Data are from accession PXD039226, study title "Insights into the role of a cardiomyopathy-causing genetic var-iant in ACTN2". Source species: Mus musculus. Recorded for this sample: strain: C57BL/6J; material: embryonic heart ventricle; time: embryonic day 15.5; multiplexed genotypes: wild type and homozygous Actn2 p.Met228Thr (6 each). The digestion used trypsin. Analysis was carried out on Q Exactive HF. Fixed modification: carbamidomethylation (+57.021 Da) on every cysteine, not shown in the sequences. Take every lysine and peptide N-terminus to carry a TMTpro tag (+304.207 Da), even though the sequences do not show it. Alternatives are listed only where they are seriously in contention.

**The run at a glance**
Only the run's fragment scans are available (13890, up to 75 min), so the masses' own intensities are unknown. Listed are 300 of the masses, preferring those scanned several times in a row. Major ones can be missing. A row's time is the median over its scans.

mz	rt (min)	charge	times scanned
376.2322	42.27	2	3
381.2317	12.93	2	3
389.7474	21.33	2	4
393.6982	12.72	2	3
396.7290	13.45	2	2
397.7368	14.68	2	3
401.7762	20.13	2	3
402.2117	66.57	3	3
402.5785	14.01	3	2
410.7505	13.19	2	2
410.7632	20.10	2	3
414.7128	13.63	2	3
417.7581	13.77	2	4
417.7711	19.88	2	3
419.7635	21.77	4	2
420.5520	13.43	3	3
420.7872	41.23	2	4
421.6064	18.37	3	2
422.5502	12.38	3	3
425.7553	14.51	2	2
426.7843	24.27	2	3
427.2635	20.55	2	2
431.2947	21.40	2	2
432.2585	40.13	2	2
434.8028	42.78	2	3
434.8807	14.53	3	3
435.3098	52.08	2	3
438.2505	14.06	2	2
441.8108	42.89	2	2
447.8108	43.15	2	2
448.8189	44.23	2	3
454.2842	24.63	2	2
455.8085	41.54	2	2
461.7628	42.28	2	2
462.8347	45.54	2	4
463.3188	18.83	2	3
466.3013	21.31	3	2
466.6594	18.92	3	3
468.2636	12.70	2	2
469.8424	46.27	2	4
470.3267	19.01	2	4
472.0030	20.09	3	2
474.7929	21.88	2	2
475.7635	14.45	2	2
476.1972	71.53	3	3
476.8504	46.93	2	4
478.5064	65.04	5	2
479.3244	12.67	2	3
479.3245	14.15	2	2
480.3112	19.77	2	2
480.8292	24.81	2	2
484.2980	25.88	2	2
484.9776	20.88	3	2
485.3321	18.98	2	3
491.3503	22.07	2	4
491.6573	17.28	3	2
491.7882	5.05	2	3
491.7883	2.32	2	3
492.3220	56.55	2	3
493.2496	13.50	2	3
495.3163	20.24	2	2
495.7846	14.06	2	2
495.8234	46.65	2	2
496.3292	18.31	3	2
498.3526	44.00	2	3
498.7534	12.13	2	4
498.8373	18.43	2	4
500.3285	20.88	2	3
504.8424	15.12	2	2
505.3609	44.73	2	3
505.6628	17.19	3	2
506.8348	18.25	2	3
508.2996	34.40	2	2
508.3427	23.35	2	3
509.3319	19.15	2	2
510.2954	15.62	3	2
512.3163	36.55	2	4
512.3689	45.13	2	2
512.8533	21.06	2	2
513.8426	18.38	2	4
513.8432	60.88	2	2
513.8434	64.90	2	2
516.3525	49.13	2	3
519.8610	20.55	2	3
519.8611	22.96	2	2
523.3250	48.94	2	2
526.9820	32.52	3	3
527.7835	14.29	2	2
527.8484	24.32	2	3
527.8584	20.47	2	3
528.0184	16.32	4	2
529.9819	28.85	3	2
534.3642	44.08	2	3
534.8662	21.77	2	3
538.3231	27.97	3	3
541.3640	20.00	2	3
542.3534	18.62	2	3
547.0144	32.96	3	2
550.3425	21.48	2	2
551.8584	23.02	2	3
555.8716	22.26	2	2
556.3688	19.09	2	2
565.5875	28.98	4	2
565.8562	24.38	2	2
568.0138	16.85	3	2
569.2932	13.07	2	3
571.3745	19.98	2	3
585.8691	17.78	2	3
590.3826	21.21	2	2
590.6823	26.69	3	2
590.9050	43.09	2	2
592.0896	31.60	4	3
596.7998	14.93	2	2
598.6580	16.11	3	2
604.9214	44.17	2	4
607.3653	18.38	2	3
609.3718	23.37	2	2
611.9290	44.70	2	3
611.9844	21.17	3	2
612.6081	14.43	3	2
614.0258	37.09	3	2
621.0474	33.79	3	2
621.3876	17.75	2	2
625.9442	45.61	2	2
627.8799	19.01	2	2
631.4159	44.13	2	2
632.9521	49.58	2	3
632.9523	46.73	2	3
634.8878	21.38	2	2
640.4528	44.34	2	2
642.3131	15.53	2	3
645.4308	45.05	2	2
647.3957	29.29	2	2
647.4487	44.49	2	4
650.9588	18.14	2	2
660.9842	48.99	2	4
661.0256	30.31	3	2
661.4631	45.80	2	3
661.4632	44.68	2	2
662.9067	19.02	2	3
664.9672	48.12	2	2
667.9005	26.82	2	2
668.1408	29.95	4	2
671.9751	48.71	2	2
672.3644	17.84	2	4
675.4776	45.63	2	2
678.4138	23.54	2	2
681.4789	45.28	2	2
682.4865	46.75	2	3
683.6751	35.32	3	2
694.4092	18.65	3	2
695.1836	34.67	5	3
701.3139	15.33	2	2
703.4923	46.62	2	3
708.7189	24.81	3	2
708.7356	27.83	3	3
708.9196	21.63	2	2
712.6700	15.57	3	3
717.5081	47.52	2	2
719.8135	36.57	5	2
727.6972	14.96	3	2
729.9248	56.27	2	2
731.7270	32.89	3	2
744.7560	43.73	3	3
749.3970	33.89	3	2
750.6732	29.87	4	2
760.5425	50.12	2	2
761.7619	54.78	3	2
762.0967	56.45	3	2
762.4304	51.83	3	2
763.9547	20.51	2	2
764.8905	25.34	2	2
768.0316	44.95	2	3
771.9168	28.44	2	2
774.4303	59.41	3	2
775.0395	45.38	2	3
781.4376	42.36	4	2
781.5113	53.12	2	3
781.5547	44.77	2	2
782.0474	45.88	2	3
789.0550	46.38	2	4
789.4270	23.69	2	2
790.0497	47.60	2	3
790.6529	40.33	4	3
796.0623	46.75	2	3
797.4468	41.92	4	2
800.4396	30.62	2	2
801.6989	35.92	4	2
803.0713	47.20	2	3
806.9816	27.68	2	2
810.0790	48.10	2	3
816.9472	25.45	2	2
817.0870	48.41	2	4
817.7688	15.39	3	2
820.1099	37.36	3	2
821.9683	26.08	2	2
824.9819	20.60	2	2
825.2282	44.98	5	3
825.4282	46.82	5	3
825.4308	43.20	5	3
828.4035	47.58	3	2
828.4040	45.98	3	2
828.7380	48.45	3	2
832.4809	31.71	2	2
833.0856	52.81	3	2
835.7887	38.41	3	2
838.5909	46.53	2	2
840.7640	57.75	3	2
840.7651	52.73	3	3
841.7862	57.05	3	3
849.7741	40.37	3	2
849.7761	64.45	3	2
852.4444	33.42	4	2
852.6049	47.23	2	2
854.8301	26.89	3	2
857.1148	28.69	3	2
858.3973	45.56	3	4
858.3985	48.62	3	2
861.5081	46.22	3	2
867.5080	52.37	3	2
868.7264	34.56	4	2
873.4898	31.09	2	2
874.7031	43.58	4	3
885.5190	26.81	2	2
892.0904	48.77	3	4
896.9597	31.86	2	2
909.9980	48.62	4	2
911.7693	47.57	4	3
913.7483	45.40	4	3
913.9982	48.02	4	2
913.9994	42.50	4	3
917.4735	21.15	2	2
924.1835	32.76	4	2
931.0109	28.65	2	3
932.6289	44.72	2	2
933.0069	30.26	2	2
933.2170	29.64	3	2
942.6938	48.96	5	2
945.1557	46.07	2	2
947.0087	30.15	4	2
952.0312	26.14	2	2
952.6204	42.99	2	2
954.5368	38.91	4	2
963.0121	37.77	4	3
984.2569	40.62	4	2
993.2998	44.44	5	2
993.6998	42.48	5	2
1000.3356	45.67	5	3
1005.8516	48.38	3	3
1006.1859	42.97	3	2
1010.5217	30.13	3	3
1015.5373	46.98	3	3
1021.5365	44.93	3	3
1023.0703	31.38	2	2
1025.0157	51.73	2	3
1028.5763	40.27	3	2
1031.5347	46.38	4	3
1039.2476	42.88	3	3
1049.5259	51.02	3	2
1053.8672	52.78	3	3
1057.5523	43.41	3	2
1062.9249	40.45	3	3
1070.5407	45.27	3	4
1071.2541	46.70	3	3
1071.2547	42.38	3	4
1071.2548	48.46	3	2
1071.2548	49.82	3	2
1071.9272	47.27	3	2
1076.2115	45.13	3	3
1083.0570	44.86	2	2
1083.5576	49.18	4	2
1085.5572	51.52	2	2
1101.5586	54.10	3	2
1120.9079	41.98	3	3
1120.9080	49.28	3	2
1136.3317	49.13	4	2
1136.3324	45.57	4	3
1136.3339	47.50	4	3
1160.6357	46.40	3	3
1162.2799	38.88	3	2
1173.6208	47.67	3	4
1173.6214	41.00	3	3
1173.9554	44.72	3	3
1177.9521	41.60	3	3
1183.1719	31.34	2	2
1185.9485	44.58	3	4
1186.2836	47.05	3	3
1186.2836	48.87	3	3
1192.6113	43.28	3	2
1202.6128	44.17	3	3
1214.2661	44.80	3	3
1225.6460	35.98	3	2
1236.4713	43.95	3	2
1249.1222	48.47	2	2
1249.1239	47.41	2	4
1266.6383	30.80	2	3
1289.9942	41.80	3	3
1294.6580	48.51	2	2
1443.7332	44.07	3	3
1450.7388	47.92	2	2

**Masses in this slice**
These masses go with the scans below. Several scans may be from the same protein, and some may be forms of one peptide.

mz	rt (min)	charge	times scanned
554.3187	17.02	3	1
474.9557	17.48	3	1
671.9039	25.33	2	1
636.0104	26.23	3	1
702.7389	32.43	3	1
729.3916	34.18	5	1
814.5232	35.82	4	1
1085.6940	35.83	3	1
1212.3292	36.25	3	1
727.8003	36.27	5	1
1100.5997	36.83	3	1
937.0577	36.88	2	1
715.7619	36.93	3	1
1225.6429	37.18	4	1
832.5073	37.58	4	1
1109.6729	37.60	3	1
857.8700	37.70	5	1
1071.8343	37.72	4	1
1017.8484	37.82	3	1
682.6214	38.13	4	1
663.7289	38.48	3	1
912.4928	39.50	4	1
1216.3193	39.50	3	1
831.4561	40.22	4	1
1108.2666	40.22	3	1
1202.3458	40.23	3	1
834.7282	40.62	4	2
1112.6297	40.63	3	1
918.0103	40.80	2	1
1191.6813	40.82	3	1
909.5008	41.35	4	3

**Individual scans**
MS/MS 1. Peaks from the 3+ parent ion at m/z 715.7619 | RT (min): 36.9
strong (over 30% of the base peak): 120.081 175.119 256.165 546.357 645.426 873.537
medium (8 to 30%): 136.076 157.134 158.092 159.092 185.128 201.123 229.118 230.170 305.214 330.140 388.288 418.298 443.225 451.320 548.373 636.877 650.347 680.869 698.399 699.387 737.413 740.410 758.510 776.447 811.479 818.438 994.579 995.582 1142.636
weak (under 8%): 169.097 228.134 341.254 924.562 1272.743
Identified fragments: 175.119 -> y1 +R; 1272.743 -> y11; 636.877 -> y11(2+); 418.298 -> b1 +I; 546.357 -> b2 +Q; 645.426 -> b3 +V; 758.510 -> b4 +I; 873.537 -> b5 +D; 158.092 -> y1-NH3; 698.399 -> y6-NH3; 811.479 -> y7-NH3; 924.562 -> y8-NH3; 1142.636 -> y10-NH3; 157.134 -> int(LA-CO); 185.128 -> int(LA); 201.123 -> int(IS); 228.134 -> int(QV); 229.118 -> int(ID); 305.214 -> cleaved tag
Shortlist:
* IQVIDISMILAEAIRR: strong, 90%
Source protein: Ribose-phosphate pyrophosphokinase 2 (Prps2, Q9CS42) (or a close relative)

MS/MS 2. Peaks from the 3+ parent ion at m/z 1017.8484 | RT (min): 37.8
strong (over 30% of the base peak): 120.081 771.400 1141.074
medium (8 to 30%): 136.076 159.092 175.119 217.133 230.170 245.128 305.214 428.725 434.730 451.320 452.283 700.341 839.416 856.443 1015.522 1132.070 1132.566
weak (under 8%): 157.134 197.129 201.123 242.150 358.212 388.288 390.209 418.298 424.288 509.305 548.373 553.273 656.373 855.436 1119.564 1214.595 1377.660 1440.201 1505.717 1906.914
Identified fragments: 175.119 -> y1 +R; 390.209 -> y3 +TN; 553.273 -> y4 +Y; 700.341 -> y5 +F; 856.443 -> y6 +R; 428.725 -> y6(2+); 1141.074 -> y18(2+); 452.283 -> b1 +F; 509.305 -> b2 +G; 656.373 -> b3 +F; 771.400 -> b4 +D; 1015.522 -> b6 +PF; 839.416 -> y6-NH3; 1214.595 -> y9-NH3; 1377.660 -> y10-NH3; 1505.717 -> y11-NH3; 1906.914 -> y15-NH3; 1132.070 -> y18-H2O(2+); 1132.566 -> y18-NH3(2+); 424.288 -> a1; 201.123 -> int(IS); 217.133 -> int(PF-CO); 242.150 -> int(IQ); 245.128 -> int(PF); 358.212 -> int(PFI); 120.081 -> F immonium; 136.076 -> Y immonium; 305.214 -> cleaved tag
Shortlist:
* FGFDPFISSNIQYFLDRFYTNR: strong, 90%
Source protein: [Pyruvate dehydrogenase (acetyl-transferring)] kinase isozyme 3, mitochondrial (Pdk3, Q922H2)

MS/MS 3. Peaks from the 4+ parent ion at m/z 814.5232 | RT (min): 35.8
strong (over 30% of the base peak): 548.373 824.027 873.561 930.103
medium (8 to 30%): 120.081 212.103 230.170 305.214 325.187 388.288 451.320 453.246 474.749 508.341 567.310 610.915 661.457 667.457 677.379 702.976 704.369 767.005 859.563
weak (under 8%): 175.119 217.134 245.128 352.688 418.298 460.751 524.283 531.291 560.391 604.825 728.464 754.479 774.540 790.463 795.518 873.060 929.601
Identified fragments: 451.320 -> y1 +K; 548.373 -> y2 +P; 661.457 -> y3 +L; 774.540 -> y4 +L; 418.298 -> b1 +L; 560.391 -> b5(2+); 610.915 -> b6(2+) +T; 667.457 -> b7(2+) +I; 702.976 -> b8(2+) +A; 767.005 -> b9(2+) +Q; 795.518 -> b10(2+) +G; 824.027 -> b11(2+) +G; 873.561 -> b12(2+) +V; 930.103 -> b13(2+) +L; 212.103 -> int(PN); 325.187 -> int(LPN); 453.246 -> int(PNIQ); 524.283 -> int(PNIQA); 305.214 -> cleaved tag
Shortlist:
* LLGKVTIAQGGVLPNIQAVLLPK: very strong, 99%
Source protein: Histone H2A type 2-A (Hist2h2aa1, Q6GSS7) (or a close relative)

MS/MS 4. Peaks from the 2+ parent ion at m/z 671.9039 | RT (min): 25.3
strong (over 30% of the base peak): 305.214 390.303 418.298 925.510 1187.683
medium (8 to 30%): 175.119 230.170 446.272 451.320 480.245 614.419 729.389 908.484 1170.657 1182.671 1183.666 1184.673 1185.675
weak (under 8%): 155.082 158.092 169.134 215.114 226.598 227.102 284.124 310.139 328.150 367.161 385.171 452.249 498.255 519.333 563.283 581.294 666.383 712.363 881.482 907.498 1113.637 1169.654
Identified fragments: 175.119 -> y1 +R; 446.272 -> y4 +TLG; 729.389 -> y7 +GPE; 925.510 -> y9 +PV; 418.298 -> b1 +I; 614.419 -> b3 +PV; 158.092 -> y1-NH3; 215.114 -> y2-NH3; 712.363 -> y7-NH3; 907.498 -> y9-H2O; 908.484 -> y9-NH3; 390.303 -> a1; 155.082 -> int(GP); 227.102 -> int(PE); 284.124 -> int(GPE); 310.139 -> int(PET-H2O); 328.150 -> int(PET); 385.171 -> int(GPET); 480.245 -> int(PVGPE); 498.255 -> int(PETLG); 581.294 -> int(PVGPET); 305.214 -> cleaved tag
Shortlist:
* IPVGPETLGR: strong, 90%
Source protein: ATP synthase F(1) complex catalytic subunit beta, mitochondrial (Atp5f1b, P56480)

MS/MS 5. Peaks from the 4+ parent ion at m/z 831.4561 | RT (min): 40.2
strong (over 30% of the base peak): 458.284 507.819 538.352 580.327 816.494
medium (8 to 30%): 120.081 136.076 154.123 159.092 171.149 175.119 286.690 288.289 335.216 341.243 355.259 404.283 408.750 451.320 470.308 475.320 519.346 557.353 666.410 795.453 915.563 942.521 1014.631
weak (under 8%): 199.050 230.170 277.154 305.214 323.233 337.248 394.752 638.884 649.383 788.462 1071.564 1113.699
Identified fragments: 451.320 -> y1 +K; 538.352 -> y2 +S; 666.410 -> y3 +Q; 795.453 -> y4 +E; 942.521 -> y5 +F; 1071.564 -> y6 +E; 404.283 -> b1 +V; 475.320 -> b2 +A; 816.494 -> b5 +PPF; 915.563 -> b6 +V; 1014.631 -> b7 +V; 1113.699 -> b8 +V; 649.383 -> y3-NH3; 120.081 -> F immonium; 136.076 -> Y immonium; 159.092 -> W immonium; 305.214 -> cleaved tag
Shortlist:
* VAPPFVVVYLIYTWGNQEFEQSK: very strong, 99%
Source protein: Cytochrome b-c1 complex subunit 8 (Uqcrq, Q9CQ69)

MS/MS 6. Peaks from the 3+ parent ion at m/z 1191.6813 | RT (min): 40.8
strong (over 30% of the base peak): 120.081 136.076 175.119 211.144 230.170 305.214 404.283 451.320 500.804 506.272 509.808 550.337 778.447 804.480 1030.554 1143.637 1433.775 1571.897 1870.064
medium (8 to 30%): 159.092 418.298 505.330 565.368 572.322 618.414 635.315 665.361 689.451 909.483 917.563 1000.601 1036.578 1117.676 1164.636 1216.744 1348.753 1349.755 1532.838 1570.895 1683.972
Identified fragments: 175.119 -> y1 +R; 506.272 -> y4 +PSF; 635.315 -> y5 +E; 1570.895 -> y10; 1683.972 -> y11 +L; 1870.064 -> y12 +W; 404.283 -> b1 +V; 505.330 -> b2 +T; 618.414 -> b3 +L; 689.451 -> b4 +A; 804.480 -> b5 +D; 917.563 -> b6 +I; 1117.676 -> b8 +TV; 1216.744 -> b9 +V; 1000.601 -> b7-H2O; 120.081 -> F immonium; 136.076 -> Y immonium; 159.092 -> W immonium; 305.214 -> cleaved tag; 1571.897 -> y10 M+1
Shortlist:
* VTLADITVVCTLLWLYKQVLEPSFR: very strong, 99%
Source protein: Elongation factor 1-gamma (Eef1g, Q9D8N0)

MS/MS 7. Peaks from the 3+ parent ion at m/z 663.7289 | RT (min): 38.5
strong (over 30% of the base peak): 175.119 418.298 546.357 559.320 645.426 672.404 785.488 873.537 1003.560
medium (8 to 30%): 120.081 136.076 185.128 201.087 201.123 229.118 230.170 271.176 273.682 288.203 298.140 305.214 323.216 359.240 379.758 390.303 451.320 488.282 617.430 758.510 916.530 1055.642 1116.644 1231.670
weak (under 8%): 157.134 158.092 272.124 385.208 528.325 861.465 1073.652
Against scan 1, this peptide measures about 156.10 Da lighter. Recurring here: that scan's b1, b2, b3, b4, b5 and y1. Shifted by that mass: that scan's y11 to 1116.644 (y10 here).
Identified fragments: 175.119 -> y1 +R; 288.203 -> y2 +I; 359.240 -> y3 +A; 488.282 -> y4 +E; 559.320 -> y5 +A; 672.404 -> y6 +L; 785.488 -> y7 +I; 916.530 -> y8 +M; 1003.560 -> y9 +S; 1116.644 -> y10 +I; 1231.670 -> y11 +D; 418.298 -> b1 +I; 546.357 -> b2 +Q; 645.426 -> b3 +V; 758.510 -> b4 +I; 873.537 -> b5 +D; 1073.652 -> b7 +IS; 158.092 -> y1-NH3; 271.176 -> y2-NH3; 1055.642 -> b7-H2O; 390.303 -> a1; 617.430 -> a3; 157.134 -> int(LA-CO); 185.128 -> int(LA); 201.087 -> int(AE); 201.123 -> int(IS); 229.118 -> int(ID); 272.124 -> int(AEA); 385.208 -> int(LAEA); 305.214 -> cleaved tag
Shortlist:
* IQVIDISMILAEAIR: very strong, 99%
Source protein: Ribose-phosphate pyrophosphokinase 2 (Prps2, Q9CS42) (or a close relative)

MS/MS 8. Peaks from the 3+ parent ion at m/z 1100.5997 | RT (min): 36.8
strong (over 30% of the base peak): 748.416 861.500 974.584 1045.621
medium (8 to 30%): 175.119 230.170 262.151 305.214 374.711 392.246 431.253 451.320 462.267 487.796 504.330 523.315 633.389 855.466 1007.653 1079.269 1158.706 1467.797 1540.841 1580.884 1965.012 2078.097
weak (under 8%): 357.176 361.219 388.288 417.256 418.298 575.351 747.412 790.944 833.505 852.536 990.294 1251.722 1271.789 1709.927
Identified fragments: 175.119 -> y1 +R; 262.151 -> y2 +S; 361.219 -> y3 +V; 462.267 -> y4 +T; 575.351 -> y5 +L; 1007.653 -> y6 +K; 504.330 -> y6(2+); 1251.722 -> y8 +ED; 1467.797 -> y10 +SE; 1580.884 -> y11 +L; 790.944 -> y11(2+); 1709.927 -> y12 +E; 855.466 -> y12(2+); 392.246 -> b1 +S; 633.389 -> b3 +LQ; 748.416 -> b4 +D; 861.500 -> b5 +I; 974.584 -> b6 +I; 1045.621 -> b7 +A; 1158.706 -> b8 +I; 1271.789 -> b9 +L; 1965.012 -> y15-CH4SO; 2078.097 -> y16-CH4SO; 833.505 -> a5; 1079.269 -> p-CH4SO(3+); 357.176 -> int(LQD); 305.214 -> cleaved tag
Shortlist:
* SLQDIIAILGM[+15.9949]DELSEEDKLTVSR: very strong, 99%
Source protein: ATP synthase F(1) complex catalytic subunit beta, mitochondrial (Atp5f1b, P56480)

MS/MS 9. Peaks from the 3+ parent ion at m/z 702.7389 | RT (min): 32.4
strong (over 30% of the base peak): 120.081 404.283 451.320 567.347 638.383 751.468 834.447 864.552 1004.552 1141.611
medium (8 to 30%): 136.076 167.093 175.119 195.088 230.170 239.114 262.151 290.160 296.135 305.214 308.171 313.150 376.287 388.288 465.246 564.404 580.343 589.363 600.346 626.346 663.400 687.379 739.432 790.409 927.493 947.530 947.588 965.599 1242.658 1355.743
Identified fragments: 175.119 -> y1 +R; 262.151 -> y2 +S; 600.346 -> y6; 687.379 -> y7 +S; 834.447 -> y8 +F; 947.530 -> y9 +I; 1004.552 -> y10 +G; 1141.611 -> y11 +H; 1242.658 -> y12 +T; 1355.743 -> y13 +L; 404.283 -> b1 +V; 567.347 -> b2 +Y; 638.383 -> b3 +A; 751.468 -> b4 +I; 864.552 -> b5 +L; 965.599 -> b6 +T; 580.343 -> b8(2+) +HG; 947.588 -> b6-H2O; 376.287 -> a1; 167.093 -> int(HG-CO); 195.088 -> int(HG); 239.114 -> int(TH); 296.135 -> int(THG); 308.171 -> int(HGI); 313.150 -> int(SGPA); 120.081 -> F immonium; 136.076 -> Y immonium; 305.214 -> cleaved tag
Shortlist:
* VYAILTHGIFSGPAISR: very strong, 99%
Source protein: Ribose-phosphate pyrophosphokinase 2 (Prps2, Q9CS42) (or a close relative)

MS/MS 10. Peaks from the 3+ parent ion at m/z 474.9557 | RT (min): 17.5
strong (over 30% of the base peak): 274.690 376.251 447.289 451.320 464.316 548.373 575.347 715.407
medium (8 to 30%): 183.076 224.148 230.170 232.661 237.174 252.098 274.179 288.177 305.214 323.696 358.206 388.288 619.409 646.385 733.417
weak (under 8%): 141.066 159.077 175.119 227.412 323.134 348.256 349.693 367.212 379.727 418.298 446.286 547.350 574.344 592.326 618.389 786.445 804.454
Identified fragments: 451.320 -> y1 +K; 548.373 -> y2 +P; 274.690 -> y2(2+); 619.409 -> y3 +A; 376.251 -> b1 +A; 447.289 -> b2 +A; 575.347 -> b3 +Q; 646.385 -> b4 +A; 733.417 -> b5 +S; 804.454 -> b6 +A; 715.407 -> b5-H2O; 786.445 -> b6-H2O; 348.256 -> a1; 547.350 -> a3; 618.389 -> a4; 141.066 -> int(AS-H2O); 159.077 -> int(AS); 305.214 -> cleaved tag
Shortlist:
* AAQASAAPK: very strong, 99%
Source protein: ATP synthase F(1) complex catalytic subunit beta, mitochondrial (Atp5f1b, P56480)

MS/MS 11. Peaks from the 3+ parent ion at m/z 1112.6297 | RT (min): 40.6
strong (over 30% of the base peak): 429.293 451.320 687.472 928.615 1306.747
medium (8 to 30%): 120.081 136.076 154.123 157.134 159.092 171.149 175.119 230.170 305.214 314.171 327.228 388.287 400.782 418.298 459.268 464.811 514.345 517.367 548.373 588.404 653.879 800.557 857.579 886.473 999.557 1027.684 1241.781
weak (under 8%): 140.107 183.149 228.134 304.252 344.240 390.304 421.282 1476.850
Identified fragments: 175.119 -> y1 +R; 459.268 -> y4 +VQG; 886.473 -> y8; 999.557 -> y9 +L; 1306.747 -> y12 +PPI; 653.879 -> y12(2+); 1476.850 -> y14 +GL; 418.298 -> b1 +I; 517.367 -> b2 +V; 588.404 -> b3 +A; 687.472 -> b4 +V; 800.557 -> b5 +I; 857.579 -> b6 +G; 928.615 -> b7 +A; 1027.684 -> b8 +V; 1241.781 -> b10 +VD; 390.304 -> a1; 228.134 -> int(VQ); 314.171 -> int(VVD); 421.282 -> int(LPPI); 120.081 -> F immonium; 305.214 -> cleaved tag
Shortlist:
* IVAVIGAVVDVQFDEGLPPILNALEVQGR: very strong, 99%
Source protein: ATP synthase F(1) complex catalytic subunit beta, mitochondrial (Atp5f1b, P56480)

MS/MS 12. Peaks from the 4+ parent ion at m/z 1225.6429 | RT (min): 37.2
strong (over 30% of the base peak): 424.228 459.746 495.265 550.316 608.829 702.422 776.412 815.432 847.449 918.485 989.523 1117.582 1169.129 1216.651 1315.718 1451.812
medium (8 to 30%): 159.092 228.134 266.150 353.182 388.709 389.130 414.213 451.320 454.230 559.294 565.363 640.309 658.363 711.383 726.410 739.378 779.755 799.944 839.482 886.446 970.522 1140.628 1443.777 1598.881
Identified fragments: 451.320 -> y1 +K; 565.363 -> y2 +N; 702.422 -> y3 +H; 839.482 -> y4 +H; 970.522 -> y5 +M; 1140.628 -> y7 +GI; 1451.812 -> y10 +PTL; 726.410 -> y10(2+); 1598.881 -> y11 +F; 799.944 -> y11(2+); 1169.129 -> y18(2+); 779.755 -> y18(3+); 550.316 -> b3 +GST; 776.412 -> b5 +PE; 847.449 -> b6 +A; 918.485 -> b7 +A; 989.523 -> b8 +A; 1117.582 -> b9 +Q; 1216.651 -> b10 +V; 1315.718 -> b11 +V; 1443.777 -> b12 +Q; 228.134 -> int(QV); 266.150 -> int(PPA); 353.182 -> int(PPAS); 389.130 -> int(ADSD); 414.213 -> int(VQW); 454.230 -> int(PPAST); 640.309 -> int(PPASTW); 159.092 -> W immonium
Shortlist:
* GSTPEAAAQVVQWVSFADSDIVPPASTWVFPTLGIMHHNK: strong, 90%
Source protein: Elongation factor 1-gamma (Eef1g, Q9D8N0)

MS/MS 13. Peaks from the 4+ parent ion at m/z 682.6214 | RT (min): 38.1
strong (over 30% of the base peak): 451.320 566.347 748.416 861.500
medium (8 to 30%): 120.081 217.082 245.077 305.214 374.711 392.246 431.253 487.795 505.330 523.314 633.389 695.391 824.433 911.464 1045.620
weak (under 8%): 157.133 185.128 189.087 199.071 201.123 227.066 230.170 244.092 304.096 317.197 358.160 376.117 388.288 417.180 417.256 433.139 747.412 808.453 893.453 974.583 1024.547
Relative to scan 8, the neutral mass is about 572.32 Da lighter. Shared peaks include scan 8's b1, b3, b4, b5, b6 and b7.
Identified fragments: 451.320 -> y1 +K; 566.347 -> y2 +D; 695.391 -> y3 +E; 824.433 -> y4 +E; 911.464 -> y5 +S; 1024.547 -> y6 +L; 392.246 -> b1 +S; 505.330 -> b2 +L; 633.389 -> b3 +Q; 748.416 -> b4 +D; 861.500 -> b5 +I; 974.583 -> b6 +I; 1045.620 -> b7 +A; 893.453 -> y5-H2O; 157.133 -> int(IA-CO); 185.128 -> int(IA); 189.087 -> int(SE-CO); 199.071 -> int(SE-H2O); 201.123 -> int(LS); 217.082 -> int(SE); 227.066 -> int(DE-H2O); 244.092 -> int(QD); 245.077 -> int(DE); 304.096 -> int(GMD); 358.160 -> int(DEL); 376.117 -> int(MDE); 417.180 -> int(LGMD); 433.139 -> int(GMDE); 305.214 -> cleaved tag
Shortlist:
* SLQDIIAILGMDELSEEDK: very strong, 99%
Source protein: ATP synthase F(1) complex catalytic subunit beta, mitochondrial (Atp5f1b, P56480)

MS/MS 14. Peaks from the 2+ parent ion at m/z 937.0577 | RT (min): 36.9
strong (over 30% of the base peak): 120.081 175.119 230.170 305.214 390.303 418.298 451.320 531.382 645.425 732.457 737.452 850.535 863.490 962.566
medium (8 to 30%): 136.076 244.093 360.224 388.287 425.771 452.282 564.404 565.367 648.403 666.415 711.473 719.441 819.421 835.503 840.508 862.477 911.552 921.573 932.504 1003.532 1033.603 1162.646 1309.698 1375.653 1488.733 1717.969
Identified fragments: 451.320 -> y1 +K; 564.404 -> y2 +L; 711.473 -> y3 +F; 840.508 -> y4 +E; 911.552 -> y5 +A; 418.298 -> b1 +L; 531.382 -> b2 +I; 645.425 -> b3 +N; 732.457 -> b4 +S; 863.490 -> b5 +M; 962.566 -> b6 +V; 1033.603 -> b7 +A; 1162.646 -> b8 +E; 390.303 -> a1; 835.503 -> a5; 120.081 -> F immonium; 305.214 -> cleaved tag
Shortlist:
* LINSMVAEFLK: very strong, 99%
Source protein: Adenylyl cyclase-associated protein 2 (Cap2, Q9CYT6)

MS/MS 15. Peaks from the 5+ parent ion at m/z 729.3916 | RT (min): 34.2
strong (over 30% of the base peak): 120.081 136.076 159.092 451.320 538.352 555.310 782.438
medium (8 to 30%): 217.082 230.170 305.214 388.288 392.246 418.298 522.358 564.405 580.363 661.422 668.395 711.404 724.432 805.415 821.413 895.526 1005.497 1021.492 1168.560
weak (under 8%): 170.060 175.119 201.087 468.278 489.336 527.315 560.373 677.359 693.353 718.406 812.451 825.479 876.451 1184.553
Identified fragments: 451.320 -> y1 +K; 538.352 -> y2 +S; 724.432 -> y3 +W; 825.479 -> y4 +T; 392.246 -> b1 +S; 555.310 -> b2 +Y; 668.395 -> b3 +L; 782.438 -> b4 +N; 895.526 -> b5 +I; 527.315 -> a2; 217.082 -> int(SE); 136.076 -> Y immonium; 159.092 -> W immonium; 305.214 -> cleaved tag
Shortlist:
* SYLNIWSELQAYIREHHTTGLTWSK isolated at M+1: strong, 85%
Source protein: Adenylyl cyclase-associated protein 2 (Cap2, Q9CYT6)

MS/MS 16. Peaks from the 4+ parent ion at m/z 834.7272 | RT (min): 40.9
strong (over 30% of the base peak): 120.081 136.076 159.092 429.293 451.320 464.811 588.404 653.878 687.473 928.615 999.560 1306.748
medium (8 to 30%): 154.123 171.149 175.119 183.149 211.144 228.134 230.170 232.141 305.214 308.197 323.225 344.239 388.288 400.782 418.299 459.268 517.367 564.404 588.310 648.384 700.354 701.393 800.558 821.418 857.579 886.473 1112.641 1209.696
Same neutral mass as scan 11, in a different charge state and at about the same time. Recurring here: scan 11's b6, b7, y1, y4, y8, y9, y12 and y12(2+).
Identified fragments: 175.119 -> y1 +R; 232.141 -> y2 +G; 459.268 -> y4 +VQ; 588.310 -> y5 +E; 701.393 -> y6 +L; 886.473 -> y8 +NA; 999.560 -> y9 +L; 1112.641 -> y10 +I; 1209.696 -> y11 +P; 1306.748 -> y12 +P; 653.878 -> y12(2+); 418.299 -> b1 +I; 517.367 -> b2 +V; 588.404 -> b3 +A; 687.473 -> b4 +V; 800.558 -> b5 +I; 857.579 -> b6 +G; 928.615 -> b7 +A; 183.149 -> int(LP-CO); 211.144 -> int(LP); 228.134 -> int(VQ); 308.197 -> int(LPP); 120.081 -> F immonium; 305.214 -> cleaved tag
Shortlist:
* IVAVIGAVVDVQFDEGLPPILNALEVQGR: very strong, 99%
Source protein: ATP synthase F(1) complex catalytic subunit beta, mitochondrial (Atp5f1b, P56480)

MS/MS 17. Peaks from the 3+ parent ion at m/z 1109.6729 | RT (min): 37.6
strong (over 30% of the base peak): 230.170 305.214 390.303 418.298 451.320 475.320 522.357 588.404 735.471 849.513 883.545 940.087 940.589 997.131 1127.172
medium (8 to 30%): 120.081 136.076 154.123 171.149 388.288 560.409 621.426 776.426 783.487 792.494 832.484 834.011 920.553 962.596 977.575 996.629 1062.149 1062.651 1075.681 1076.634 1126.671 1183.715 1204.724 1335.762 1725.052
Identified fragments: 451.320 -> y1 +K; 522.357 -> y2 +A; 621.426 -> y3 +V; 962.596 -> y6 +INN; 1075.681 -> y7 +L; 1204.724 -> y8 +E; 1335.762 -> y9 +M; 418.298 -> b1 +I; 475.320 -> b2 +G; 588.404 -> b3 +L; 735.471 -> b4 +F; 792.494 -> b5 +G; 849.513 -> b6 +G; 920.553 -> b7 +A; 977.575 -> b8 +G; 1076.634 -> b9 +V; 783.487 -> b11(2+) +GK; 834.011 -> b12(2+) +T; 883.545 -> b13(2+) +V; 940.087 -> b14(2+) +L; 996.629 -> b15(2+) +I; 1062.149 -> b16(2+) +M; 1126.671 -> b17(2+) +E; 832.484 -> y5-NH3; 390.303 -> a1; 560.409 -> a3; 120.081 -> F immonium; 305.214 -> cleaved tag; 940.589 -> b14(2+) M+1; 997.131 -> b15(2+) M+1; 1062.651 -> b16(2+) M+1; 1127.172 -> b17(2+) M+1
Shortlist:
* IGLFGGAGVGKTVLIMELINNVAK: very strong, 99%
Source protein: ATP synthase F(1) complex catalytic subunit beta, mitochondrial (Atp5f1b, P56480)

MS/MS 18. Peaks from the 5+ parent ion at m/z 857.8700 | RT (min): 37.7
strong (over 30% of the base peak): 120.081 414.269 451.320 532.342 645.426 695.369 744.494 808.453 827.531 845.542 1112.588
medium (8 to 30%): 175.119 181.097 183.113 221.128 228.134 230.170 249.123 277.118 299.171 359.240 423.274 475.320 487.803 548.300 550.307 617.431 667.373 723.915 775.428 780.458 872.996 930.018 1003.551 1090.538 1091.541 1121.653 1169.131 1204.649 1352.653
Identified fragments: 451.320 -> y1 +K; 667.373 -> y8(2+); 723.915 -> y9(2+) +L; 780.458 -> y10(2+) +L; 872.996 -> y12(2+) +GQ; 930.018 -> y13(2+) +N; 1003.551 -> y14(2+) +F; 1112.588 -> y16(2+) +SM; 1169.131 -> y17(2+) +I; 1204.649 -> y18(2+) +A; 475.320 -> b2 +GI; 532.342 -> b3 +G; 645.426 -> b4 +I; 744.494 -> b5 +V; 845.542 -> b6 +T; 1121.653 -> b8 +FE; 827.531 -> b6-H2O; 617.431 -> a4; 221.128 -> int(TF-CO); 228.134 -> int(VQ); 249.123 -> int(TF); 277.118 -> int(FE); 299.171 -> int(AVQ); 120.081 -> F immonium
Shortlist:
* GIGIVTFEQSIEAVQAISMFNGQLLFDRPMHVK isolated at M+1: very strong, 98%
Source protein: Heterogeneous nuclear ribonucleoprotein M (Hnrnpm, Q9D0E1)

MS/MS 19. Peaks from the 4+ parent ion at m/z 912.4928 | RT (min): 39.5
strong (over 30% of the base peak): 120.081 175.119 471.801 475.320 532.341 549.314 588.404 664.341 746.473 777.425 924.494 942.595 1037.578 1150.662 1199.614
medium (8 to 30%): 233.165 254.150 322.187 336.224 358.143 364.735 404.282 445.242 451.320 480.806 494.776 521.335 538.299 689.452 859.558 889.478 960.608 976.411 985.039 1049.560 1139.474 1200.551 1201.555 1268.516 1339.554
Identified fragments: 175.119 -> y1 +R; 322.187 -> y2 +F; 549.314 -> y4 +NI; 664.341 -> y5 +D; 777.425 -> y6 +I; 924.494 -> y7 +F; 1037.578 -> y8 +L; 1150.662 -> y9 +L; 404.282 -> b1 +V; 475.320 -> b2 +A; 588.404 -> b3 +L; 689.452 -> b4 +T; 746.473 -> b5 +G; 859.558 -> b6 +L; 960.608 -> b7 +T; 985.039 -> b15(2+); 1049.560 -> b16(2+) +E; 1199.614 -> b19(2+) +GQD; 942.595 -> b7-H2O; 120.081 -> F immonium
Shortlist:
* VALTGLTVAEYFRDQEGQDVLLFIDNIFR: very strong, 99%
Source protein: ATP synthase F(1) complex catalytic subunit beta, mitochondrial (Atp5f1b, P56480)
Apparently also in the isolation window: AGVPMEVMGLMLGEFVDDYTVR (3+, m/z 911.79): 532.341 -> b3; 538.299 -> y4; 889.478 -> b6; 1200.551 -> y10

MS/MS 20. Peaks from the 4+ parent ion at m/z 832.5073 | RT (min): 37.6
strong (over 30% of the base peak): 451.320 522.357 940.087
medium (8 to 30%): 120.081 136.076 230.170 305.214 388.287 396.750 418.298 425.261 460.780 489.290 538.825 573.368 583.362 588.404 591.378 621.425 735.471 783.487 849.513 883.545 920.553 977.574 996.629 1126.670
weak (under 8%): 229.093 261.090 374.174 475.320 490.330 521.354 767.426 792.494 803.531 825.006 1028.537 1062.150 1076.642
The same neutral mass as scan 17, in a different charge state and at about the same time. The peaks in common include scan 17's b13(2+), b14(2+), b15(2+), b16(2+), b17(2+), y1, y2 and y3.
Identified fragments: 451.320 -> y1 +K; 522.357 -> y2 +A; 621.425 -> y3 +V; 425.261 -> y5(2+) +NN; 418.298 -> b1 +I; 475.320 -> b2 +G; 588.404 -> b3 +L; 735.471 -> b4 +F; 792.494 -> b5 +G; 849.513 -> b6 +G; 920.553 -> b7 +A; 977.574 -> b8 +G; 1076.642 -> b9 +V; 783.487 -> b11(2+) +GK; 883.545 -> b13(2+) +TV; 940.087 -> b14(2+) +L; 996.629 -> b15(2+) +I; 1062.150 -> b16(2+) +M; 1126.670 -> b17(2+) +E; 825.006 -> b12-H2O(2+); 229.093 -> int(NN); 261.090 -> int(ME); 374.174 -> int(IME); 490.330 -> int(GK); 573.368 -> int(GKT-H2O); 591.378 -> int(GKT); 120.081 -> F immonium; 305.214 -> cleaved tag
Shortlist:
* IGLFGGAGVGKTVLIMELINNVAK: very strong, 99%
Source protein: ATP synthase F(1) complex catalytic subunit beta, mitochondrial (Atp5f1b, P56480)

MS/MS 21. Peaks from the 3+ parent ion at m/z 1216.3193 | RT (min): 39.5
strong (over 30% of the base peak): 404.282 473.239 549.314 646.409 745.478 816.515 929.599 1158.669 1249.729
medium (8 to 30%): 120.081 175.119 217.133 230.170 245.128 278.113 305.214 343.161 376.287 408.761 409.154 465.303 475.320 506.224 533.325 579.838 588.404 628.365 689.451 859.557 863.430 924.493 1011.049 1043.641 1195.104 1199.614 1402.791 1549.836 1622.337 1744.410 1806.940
The same neutral mass as scan 19, at another charge and at about the same time. The peaks in common include that scan's b2, b3, b4, b6, b19(2+), y1, y4 and y7.
Identified fragments: 175.119 -> y1 +R; 549.314 -> y4 +NIF; 924.493 -> y7 +FID; 1249.729 -> y10 +VLL; 1549.836 -> y13 +GQD; 1806.940 -> y15 +QE; 1622.337 -> y28(2+); 404.282 -> b1 +V; 475.320 -> b2 +A; 588.404 -> b3 +L; 689.451 -> b4 +T; 859.557 -> b6 +GL; 1199.614 -> b19(2+); 376.287 -> a1; 343.161 -> int(QDV); 120.081 -> F immonium; 305.214 -> cleaved tag
Shortlist:
* VALTGLTVAEYFRDQEGQDVLLFIDNIFR: strong, 90%
Source protein: ATP synthase F(1) complex catalytic subunit beta, mitochondrial (Atp5f1b, P56480)

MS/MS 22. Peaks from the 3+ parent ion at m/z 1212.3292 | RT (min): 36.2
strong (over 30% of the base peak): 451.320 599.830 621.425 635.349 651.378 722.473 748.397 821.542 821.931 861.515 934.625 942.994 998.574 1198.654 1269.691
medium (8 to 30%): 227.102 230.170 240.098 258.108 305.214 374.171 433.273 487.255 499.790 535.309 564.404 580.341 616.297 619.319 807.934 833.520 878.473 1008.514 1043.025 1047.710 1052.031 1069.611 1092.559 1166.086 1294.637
Identified fragments: 451.320 -> y1 +K; 564.404 -> y2 +I; 621.425 -> y3 +G; 722.473 -> y4 +T; 821.542 -> y5 +V; 934.625 -> y6 +L; 1047.710 -> y7 +I; 433.273 -> b1 +Q; 580.341 -> b2 +F; 651.378 -> b3 +A; 861.515 -> b5 +PI; 998.574 -> b6 +H; 499.790 -> b6(2+); 1069.611 -> b7 +A; 535.309 -> b7(2+); 1198.654 -> b8 +E; 599.830 -> b8(2+); 1269.691 -> b9 +A; 635.349 -> b9(2+); 748.397 -> b11(2+) +PE; 821.931 -> b12(2+) +F; 878.473 -> b13(2+) +I; 942.994 -> b14(2+) +E; 1008.514 -> b15(2+) +M; 1052.031 -> b16(2+) +S; 1166.086 -> b18(2+) +VE; 1294.637 -> b20(2+) +QE; 1043.025 -> b16-H2O(2+); 1092.559 -> b17-H2O(2+); 833.520 -> a5; 227.102 -> int(PE); 240.098 -> int(EQ-H2O); 258.108 -> int(EQ); 374.171 -> int(PEF); 487.255 -> int(PEFI); 616.297 -> int(PEFIE); 619.319 -> int(PIHAEA); 305.214 -> cleaved tag
Shortlist:
* QFAPIHAEAPEFIEMSVEQEILVTGIK: very strong, 99%
Source protein: ATP synthase F(1) complex catalytic subunit beta, mitochondrial (Atp5f1b, P56480)

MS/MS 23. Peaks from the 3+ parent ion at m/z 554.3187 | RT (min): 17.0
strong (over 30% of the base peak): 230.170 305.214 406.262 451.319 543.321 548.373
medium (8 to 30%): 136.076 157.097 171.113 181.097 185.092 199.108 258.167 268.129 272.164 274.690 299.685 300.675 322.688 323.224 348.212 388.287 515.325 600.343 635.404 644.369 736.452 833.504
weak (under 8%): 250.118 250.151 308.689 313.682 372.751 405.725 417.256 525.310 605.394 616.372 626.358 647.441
Identified fragments: 451.319 -> y1 +K; 548.373 -> y2 +P; 274.690 -> y2(2+); 635.404 -> y3 +S; 736.452 -> y4 +T; 833.504 -> y5 +P; 417.256 -> y5(2+); 406.262 -> b1 +T; 543.321 -> b2 +H; 272.164 -> b2(2+); 644.369 -> b3 +T; 322.688 -> b3(2+); 525.310 -> b2-H2O; 626.358 -> b3-H2O; 313.682 -> b3-H2O(2+); 405.725 -> b5-H2O(2+); 515.325 -> a2; 616.372 -> a3; 157.097 -> int(PS-CO); 171.113 -> int(TP-CO); 181.097 -> int(TP-H2O); 185.092 -> int(PS); 199.108 -> int(TP); 305.214 -> cleaved tag
Shortlist:
* THTPSPTSPK: very strong, 99%
Source protein: Adenylyl cyclase-associated protein 2 (Cap2, Q9CYT6)

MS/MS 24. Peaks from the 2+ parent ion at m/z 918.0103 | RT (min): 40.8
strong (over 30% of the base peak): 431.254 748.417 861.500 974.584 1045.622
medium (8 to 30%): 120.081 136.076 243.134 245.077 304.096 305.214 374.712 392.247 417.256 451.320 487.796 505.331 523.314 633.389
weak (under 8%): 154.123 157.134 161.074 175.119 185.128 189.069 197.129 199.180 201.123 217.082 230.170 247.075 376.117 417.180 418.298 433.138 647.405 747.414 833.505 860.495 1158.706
Compared with scan 13, the neutral mass is about 892.45 Da lighter. The peaks in common include scan 13's b1, b2, b3, b4, b5, b6 and b7.
Identified fragments: 392.247 -> b1 +S; 505.331 -> b2 +L; 633.389 -> b3 +Q; 748.417 -> b4 +D; 861.500 -> b5 +I; 974.584 -> b6 +I; 1045.622 -> b7 +A; 1158.706 -> b8 +I; 243.134 -> y2-H2O; 833.505 -> a5; 157.134 -> int(IA-CO); 161.074 -> int(GM-CO); 185.128 -> int(IA); 189.069 -> int(GM); 217.082 -> int(DE-CO); 245.077 -> int(DE); 247.075 -> int(MD); 304.096 -> int(GMD); 376.117 -> int(MDE); 417.180 -> int(LGMD); 433.138 -> int(GMDE); 305.214 -> cleaved tag
Shortlist:
* SLQDIIAILGMDEL: very strong, 99%
Source protein: ATP synthase F(1) complex catalytic subunit beta, mitochondrial (Atp5f1b, P56480)

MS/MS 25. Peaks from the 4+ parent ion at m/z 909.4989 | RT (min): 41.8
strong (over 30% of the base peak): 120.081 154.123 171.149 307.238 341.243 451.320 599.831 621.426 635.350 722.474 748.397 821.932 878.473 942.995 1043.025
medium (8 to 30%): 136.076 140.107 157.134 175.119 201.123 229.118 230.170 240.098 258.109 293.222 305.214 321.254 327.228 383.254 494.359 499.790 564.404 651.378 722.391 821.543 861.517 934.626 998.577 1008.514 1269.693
Same neutral mass as scan 22, in a different charge state, but 6 min later. Shared peaks include scan 22's b14(2+), b15(2+), y1, y2, y3, y4, y5 and y6.
Identified fragments: 451.320 -> y1 +K; 564.404 -> y2 +I; 621.426 -> y3 +G; 722.474 -> y4 +T; 821.543 -> y5 +V; 934.626 -> y6 +L; 651.378 -> b3 +QFA; 861.517 -> b5 +PI; 998.577 -> b6 +H; 499.790 -> b6(2+); 599.831 -> b8(2+) +AE; 1269.693 -> b9 +A; 635.350 -> b9(2+); 748.397 -> b11(2+) +PE; 821.932 -> b12(2+) +F; 878.473 -> b13(2+) +I; 942.995 -> b14(2+) +E; 1008.514 -> b15(2+) +M; 1043.025 -> b16-H2O(2+); 201.123 -> int(VT); 229.118 -> int(VE); 240.098 -> int(EQ-H2O); 258.109 -> int(EQ); 120.081 -> F immonium; 305.214 -> cleaved tag
Shortlist:
* QFAPIHAEAPEFIEMSVEQEILVTGIK: very strong, 99%
Source protein: ATP synthase F(1) complex catalytic subunit beta, mitochondrial (Atp5f1b, P56480)

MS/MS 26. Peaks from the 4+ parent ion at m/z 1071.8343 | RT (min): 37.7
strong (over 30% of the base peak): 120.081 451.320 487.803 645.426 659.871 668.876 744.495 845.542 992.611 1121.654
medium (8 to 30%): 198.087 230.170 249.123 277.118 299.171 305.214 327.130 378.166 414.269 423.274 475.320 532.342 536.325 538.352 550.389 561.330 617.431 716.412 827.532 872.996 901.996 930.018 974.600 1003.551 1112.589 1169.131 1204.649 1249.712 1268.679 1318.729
Identified fragments: 451.320 -> y1 +K; 550.389 -> y2 +V; 536.325 -> y6(2+); 872.996 -> y12(2+); 930.018 -> y13(2+) +N; 1003.551 -> y14(2+) +F; 1112.589 -> y16(2+) +SM; 1169.131 -> y17(2+) +I; 1204.649 -> y18(2+) +A; 1268.679 -> y19(2+) +Q; 475.320 -> b2 +GI; 532.342 -> b3 +G; 645.426 -> b4 +I; 744.495 -> b5 +V; 845.542 -> b6 +T; 992.611 -> b7 +F; 1121.654 -> b8 +E; 1249.712 -> b9 +Q; 827.532 -> b6-H2O; 974.600 -> b7-H2O; 1318.729 -> b10-H2O; 617.431 -> a4; 249.123 -> int(TF); 277.118 -> int(FE); 299.171 -> int(AVQ); 378.166 -> int(TFE); 120.081 -> F immonium; 305.214 -> cleaved tag
Shortlist:
* GIGIVTFEQSIEAVQAISMFNGQLLFDRPMHVK: very strong, 99%
Source protein: Heterogeneous nuclear ribonucleoprotein M (Hnrnpm, Q9D0E1)

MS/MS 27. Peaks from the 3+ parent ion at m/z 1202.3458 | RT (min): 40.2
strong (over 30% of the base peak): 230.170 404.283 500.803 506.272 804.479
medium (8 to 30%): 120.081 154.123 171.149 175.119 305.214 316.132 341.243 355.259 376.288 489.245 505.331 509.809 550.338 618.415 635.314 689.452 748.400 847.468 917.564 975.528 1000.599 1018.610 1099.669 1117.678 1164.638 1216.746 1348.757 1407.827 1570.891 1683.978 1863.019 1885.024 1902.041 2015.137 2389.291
Compared with scan 6, the neutral mass is about 31.99 Da heavier. Shared peaks include that scan's b6, b8, b9, y1, y4, y5, y10 and y11. Moved by the same mass: that scan's y12 to 1902.041.
Identified fragments: 175.119 -> y1 +R; 506.272 -> y4 +PSF; 635.314 -> y5 +E; 748.400 -> y6 +L; 847.468 -> y7 +V; 975.528 -> y8 +Q; 1407.827 -> y9 +K; 1570.891 -> y10 +Y; 1683.978 -> y11 +L; 1902.041 -> y12 +W[+31.9898]; 2015.137 -> y13 +L; 2389.291 -> y16 +CTL; 404.283 -> b1 +V; 505.331 -> b2 +T; 618.415 -> b3 +L; 689.452 -> b4 +A; 804.479 -> b5 +D; 917.564 -> b6 +I; 1018.610 -> b7 +T; 1117.678 -> b8 +V; 1216.746 -> b9 +V; 489.245 -> y4-NH3; 1885.024 -> y12-NH3; 1000.599 -> b7-H2O; 1099.669 -> b8-H2O; 376.288 -> a1; 120.081 -> F immonium; 305.214 -> cleaved tag
Shortlist:
* VTLADITVVCTLLW[+31.9898]LYKQVLEPSFR: strong, 90%
Source protein: Elongation factor 1-gamma (Eef1g, Q9D8N0)

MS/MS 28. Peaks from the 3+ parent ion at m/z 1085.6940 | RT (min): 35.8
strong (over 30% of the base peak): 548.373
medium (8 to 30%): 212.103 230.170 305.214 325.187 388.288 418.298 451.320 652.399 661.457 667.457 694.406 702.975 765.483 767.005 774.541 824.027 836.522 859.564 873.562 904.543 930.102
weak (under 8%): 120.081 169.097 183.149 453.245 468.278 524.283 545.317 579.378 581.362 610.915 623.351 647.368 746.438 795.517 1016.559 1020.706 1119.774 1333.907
The same neutral mass as scan 3, at another charge and at about the same time. Recurring here: that scan's b10(2+), b11(2+), b12(2+), b13(2+), y1, y2, y3 and y4.
Identified fragments: 451.320 -> y1 +K; 548.373 -> y2 +P; 661.457 -> y3 +L; 774.541 -> y4 +L; 418.298 -> b1 +L; 1020.706 -> b4 +LGK; 1119.774 -> b5 +V; 610.915 -> b6(2+) +T; 1333.907 -> b7 +I; 667.457 -> b7(2+); 702.975 -> b8(2+) +A; 767.005 -> b9(2+) +Q; 795.517 -> b10(2+) +G; 824.027 -> b11(2+) +G; 873.562 -> b12(2+) +V; 930.102 -> b13(2+) +L; 212.103 -> int(PN); 325.187 -> int(LPN); 453.245 -> int(PNIQ); 524.283 -> int(PNIQA); 623.351 -> int(PNIQAV); 305.214 -> cleaved tag
Shortlist:
* LLGKVTIAQGGVLPNIQAVLLPK: very strong, 99%
Source protein: Histone H2A type 2-A (Hist2h2aa1, Q6GSS7) (or a close relative)

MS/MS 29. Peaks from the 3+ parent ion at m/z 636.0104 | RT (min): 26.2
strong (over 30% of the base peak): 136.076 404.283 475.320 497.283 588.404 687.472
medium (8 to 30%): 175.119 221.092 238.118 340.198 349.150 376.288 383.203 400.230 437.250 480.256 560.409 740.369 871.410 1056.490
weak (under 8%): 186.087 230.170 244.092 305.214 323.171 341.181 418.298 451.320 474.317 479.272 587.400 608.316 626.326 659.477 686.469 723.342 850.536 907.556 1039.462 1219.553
Identified fragments: 175.119 -> y1 +R; 400.230 -> y4 +PGA; 497.283 -> y5 +P; 626.326 -> y6 +E; 740.369 -> y7 +N; 871.410 -> y8 +M; 1056.490 -> y10 +GQ; 1219.553 -> y11 +Y; 404.283 -> b1 +V; 475.320 -> b2 +A; 588.404 -> b3 +L; 687.472 -> b4 +V; 850.536 -> b5 +Y; 907.556 -> b6 +G; 383.203 -> y4-NH3; 480.256 -> y5-NH3; 608.316 -> y6-H2O; 723.342 -> y7-NH3; 1039.462 -> y10-NH3; 376.288 -> a1; 560.409 -> a3; 659.477 -> a4; 186.087 -> int(GQ); 221.092 -> int(YG); 244.092 -> int(NE); 323.171 -> int(PPGA); 349.150 -> int(YGQ); 136.076 -> Y immonium; 305.214 -> cleaved tag
Shortlist:
* VALVYGQMNEPPGAR: very strong, 99%
Source protein: ATP synthase F(1) complex catalytic subunit beta, mitochondrial (Atp5f1b, P56480)

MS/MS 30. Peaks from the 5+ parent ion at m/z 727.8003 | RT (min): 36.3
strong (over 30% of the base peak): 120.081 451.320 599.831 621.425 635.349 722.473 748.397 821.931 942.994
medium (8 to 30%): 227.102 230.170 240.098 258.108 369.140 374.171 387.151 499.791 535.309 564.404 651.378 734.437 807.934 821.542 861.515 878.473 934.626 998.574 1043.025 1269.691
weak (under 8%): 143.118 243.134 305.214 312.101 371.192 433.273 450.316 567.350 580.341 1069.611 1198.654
Same neutral mass as scan 22, in a different charge state and at about the same time. Recurring here: that scan's b13(2+), b14(2+), y1, y2, y3, y4, y5 and y6.
Identified fragments: 451.320 -> y1 +K; 564.404 -> y2 +I; 621.425 -> y3 +G; 722.473 -> y4 +T; 821.542 -> y5 +V; 934.626 -> y6 +L; 433.273 -> b1 +Q; 580.341 -> b2 +F; 651.378 -> b3 +A; 861.515 -> b5 +PI; 998.574 -> b6 +H; 499.791 -> b6(2+); 1069.611 -> b7 +A; 535.309 -> b7(2+); 1198.654 -> b8 +E; 599.831 -> b8(2+); 1269.691 -> b9 +A; 635.349 -> b9(2+); 748.397 -> b11(2+) +PE; 821.931 -> b12(2+) +F; 878.473 -> b13(2+) +I; 942.994 -> b14(2+) +E; 1043.025 -> b16-H2O(2+); 227.102 -> int(PE); 240.098 -> int(EQ-H2O); 243.134 -> int(IE); 258.108 -> int(EQ); 369.140 -> int(EQE-H2O); 371.192 -> int(QEI); 374.171 -> int(PEF); 387.151 -> int(EQE); 120.081 -> F immonium; 305.214 -> cleaved tag
Shortlist:
* QFAPIHAEAPEFIEMSVEQEILVTGIK: very strong, 99%
Source protein: ATP synthase F(1) complex catalytic subunit beta, mitochondrial (Atp5f1b, P56480)

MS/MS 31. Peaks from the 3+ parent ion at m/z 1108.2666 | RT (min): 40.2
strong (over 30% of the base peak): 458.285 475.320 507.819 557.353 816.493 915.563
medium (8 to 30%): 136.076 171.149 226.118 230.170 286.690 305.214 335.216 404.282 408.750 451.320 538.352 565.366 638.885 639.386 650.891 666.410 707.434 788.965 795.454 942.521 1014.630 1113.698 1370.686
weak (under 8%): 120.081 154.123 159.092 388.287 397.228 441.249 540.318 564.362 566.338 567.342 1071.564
The same neutral mass as scan 5, in a different charge state and at about the same time. Recurring here: scan 5's b7, b8, y1, y2, y3, y4, y5 and y6.
Identified fragments: 451.320 -> y1 +K; 538.352 -> y2 +S; 666.410 -> y3 +Q; 795.454 -> y4 +E; 942.521 -> y5 +F; 1071.564 -> y6 +E; 1370.686 -> y9 +GNQ; 404.282 -> b1 +V; 475.320 -> b2 +A; 816.493 -> b5 +PPF; 915.563 -> b6 +V; 1014.630 -> b7 +V; 1113.698 -> b8 +V; 441.249 -> int(PPFV); 540.318 -> int(PPFVV); 639.386 -> int(PPFVVV); 120.081 -> F immonium; 136.076 -> Y immonium; 159.092 -> W immonium; 305.214 -> cleaved tag
Shortlist:
* VAPPFVVVYLIYTWGNQEFEQSK: very strong, 99%
Source protein: Cytochrome b-c1 complex subunit 8 (Uqcrq, Q9CQ69)

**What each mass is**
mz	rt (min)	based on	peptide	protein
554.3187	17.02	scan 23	THTPSPTSPK	Cap2
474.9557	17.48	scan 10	AAQASAAPK	Atp5f1b
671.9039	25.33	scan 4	IPVGPETLGR	Atp5f1b
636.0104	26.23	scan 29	VALVYGQMNEPPGAR	Atp5f1b
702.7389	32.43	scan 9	VYAILTHGIFSGPAISR	Prps2 (or a close relative)
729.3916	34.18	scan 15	SYLNIWSELQAYIREHHTTGLTWSK isolated at M+1	Cap2
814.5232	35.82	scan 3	LLGKVTIAQGGVLPNIQAVLLPK	Hist2h2aa1 (or a close relative)
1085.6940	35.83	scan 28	LLGKVTIAQGGVLPNIQAVLLPK	Hist2h2aa1 (or a close relative)
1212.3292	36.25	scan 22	QFAPIHAEAPEFIEMSVEQEILVTGIK	Atp5f1b
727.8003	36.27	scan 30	QFAPIHAEAPEFIEMSVEQEILVTGIK	Atp5f1b
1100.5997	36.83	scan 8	SLQDIIAILGM[+15.9949]DELSEEDKLTVSR	Atp5f1b
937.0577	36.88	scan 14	LINSMVAEFLK	Cap2
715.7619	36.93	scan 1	IQVIDISMILAEAIRR	Prps2 (or a close relative)
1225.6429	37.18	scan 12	GSTPEAAAQVVQWVSFADSDIVPPASTWVFPTLGIMHHNK	Eef1g
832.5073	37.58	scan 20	IGLFGGAGVGKTVLIMELINNVAK	Atp5f1b
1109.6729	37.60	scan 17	IGLFGGAGVGKTVLIMELINNVAK	Atp5f1b
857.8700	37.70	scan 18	GIGIVTFEQSIEAVQAISMFNGQLLFDRPMHVK isolated at M+1	Hnrnpm
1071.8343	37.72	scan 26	GIGIVTFEQSIEAVQAISMFNGQLLFDRPMHVK	Hnrnpm
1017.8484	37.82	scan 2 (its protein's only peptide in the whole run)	FGFDPFISSNIQYFLDRFYTNR	Pdk3 (rests on one peptide)
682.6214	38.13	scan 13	SLQDIIAILGMDELSEEDK	Atp5f1b
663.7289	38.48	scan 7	IQVIDISMILAEAIR	Prps2 (or a close relative)
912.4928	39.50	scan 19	VALTGLTVAEYFRDQEGQDVLLFIDNIFR	Atp5f1b
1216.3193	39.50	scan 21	VALTGLTVAEYFRDQEGQDVLLFIDNIFR	Atp5f1b
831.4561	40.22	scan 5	VAPPFVVVYLIYTWGNQEFEQSK	Uqcrq
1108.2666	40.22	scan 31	VAPPFVVVYLIYTWGNQEFEQSK	Uqcrq
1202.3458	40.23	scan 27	VTLADITVVCTLLW[+31.9898]LYKQVLEPSFR	Eef1g
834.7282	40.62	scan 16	IVAVIGAVVDVQFDEGLPPILNALEVQGR	Atp5f1b
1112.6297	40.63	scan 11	IVAVIGAVVDVQFDEGLPPILNALEVQGR	Atp5f1b
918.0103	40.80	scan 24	SLQDIIAILGMDEL	Atp5f1b
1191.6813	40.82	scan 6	VTLADITVVCTLLWLYKQVLEPSFR	Eef1g
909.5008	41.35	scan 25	QFAPIHAEAPEFIEMSVEQEILVTGIK	Atp5f1b

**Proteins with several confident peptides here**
- Scans 1, 7 and 9: 3 peptides of Ribose-phosphate pyrophosphokinase 2 (Prps2, Q9CS42). These scans cover residues 244-260 and 287-302 of its 318 residues. Each could also come from a close relative.
- Scans 4, 8, 10, 11, 13, 16, 17, 19, 20, 21, 22, 24, 25, 29 and 30: 10 peptides of ATP synthase F(1) complex catalytic subunit beta, mitochondrial (Atp5f1b, P56480). These scans cover residues 47-55, 63-91, 134-143, 162-188, 202-225, 265-279, 282-310 and 433-456 of its 529 residues.
- Scans 6, 12 and 27: 2 peptides of Elongation factor 1-gamma (Eef1g, Q9D8N0). These scans cover residues 86-125 and 157-181 of its 437 residues.
- Scans 14, 15 and 23: 3 peptides of Adenylyl cyclase-associated protein 2 (Cap2, Q9CYT6). These scans cover residues 52-62, 187-211 and 304-313 of its 476 residues.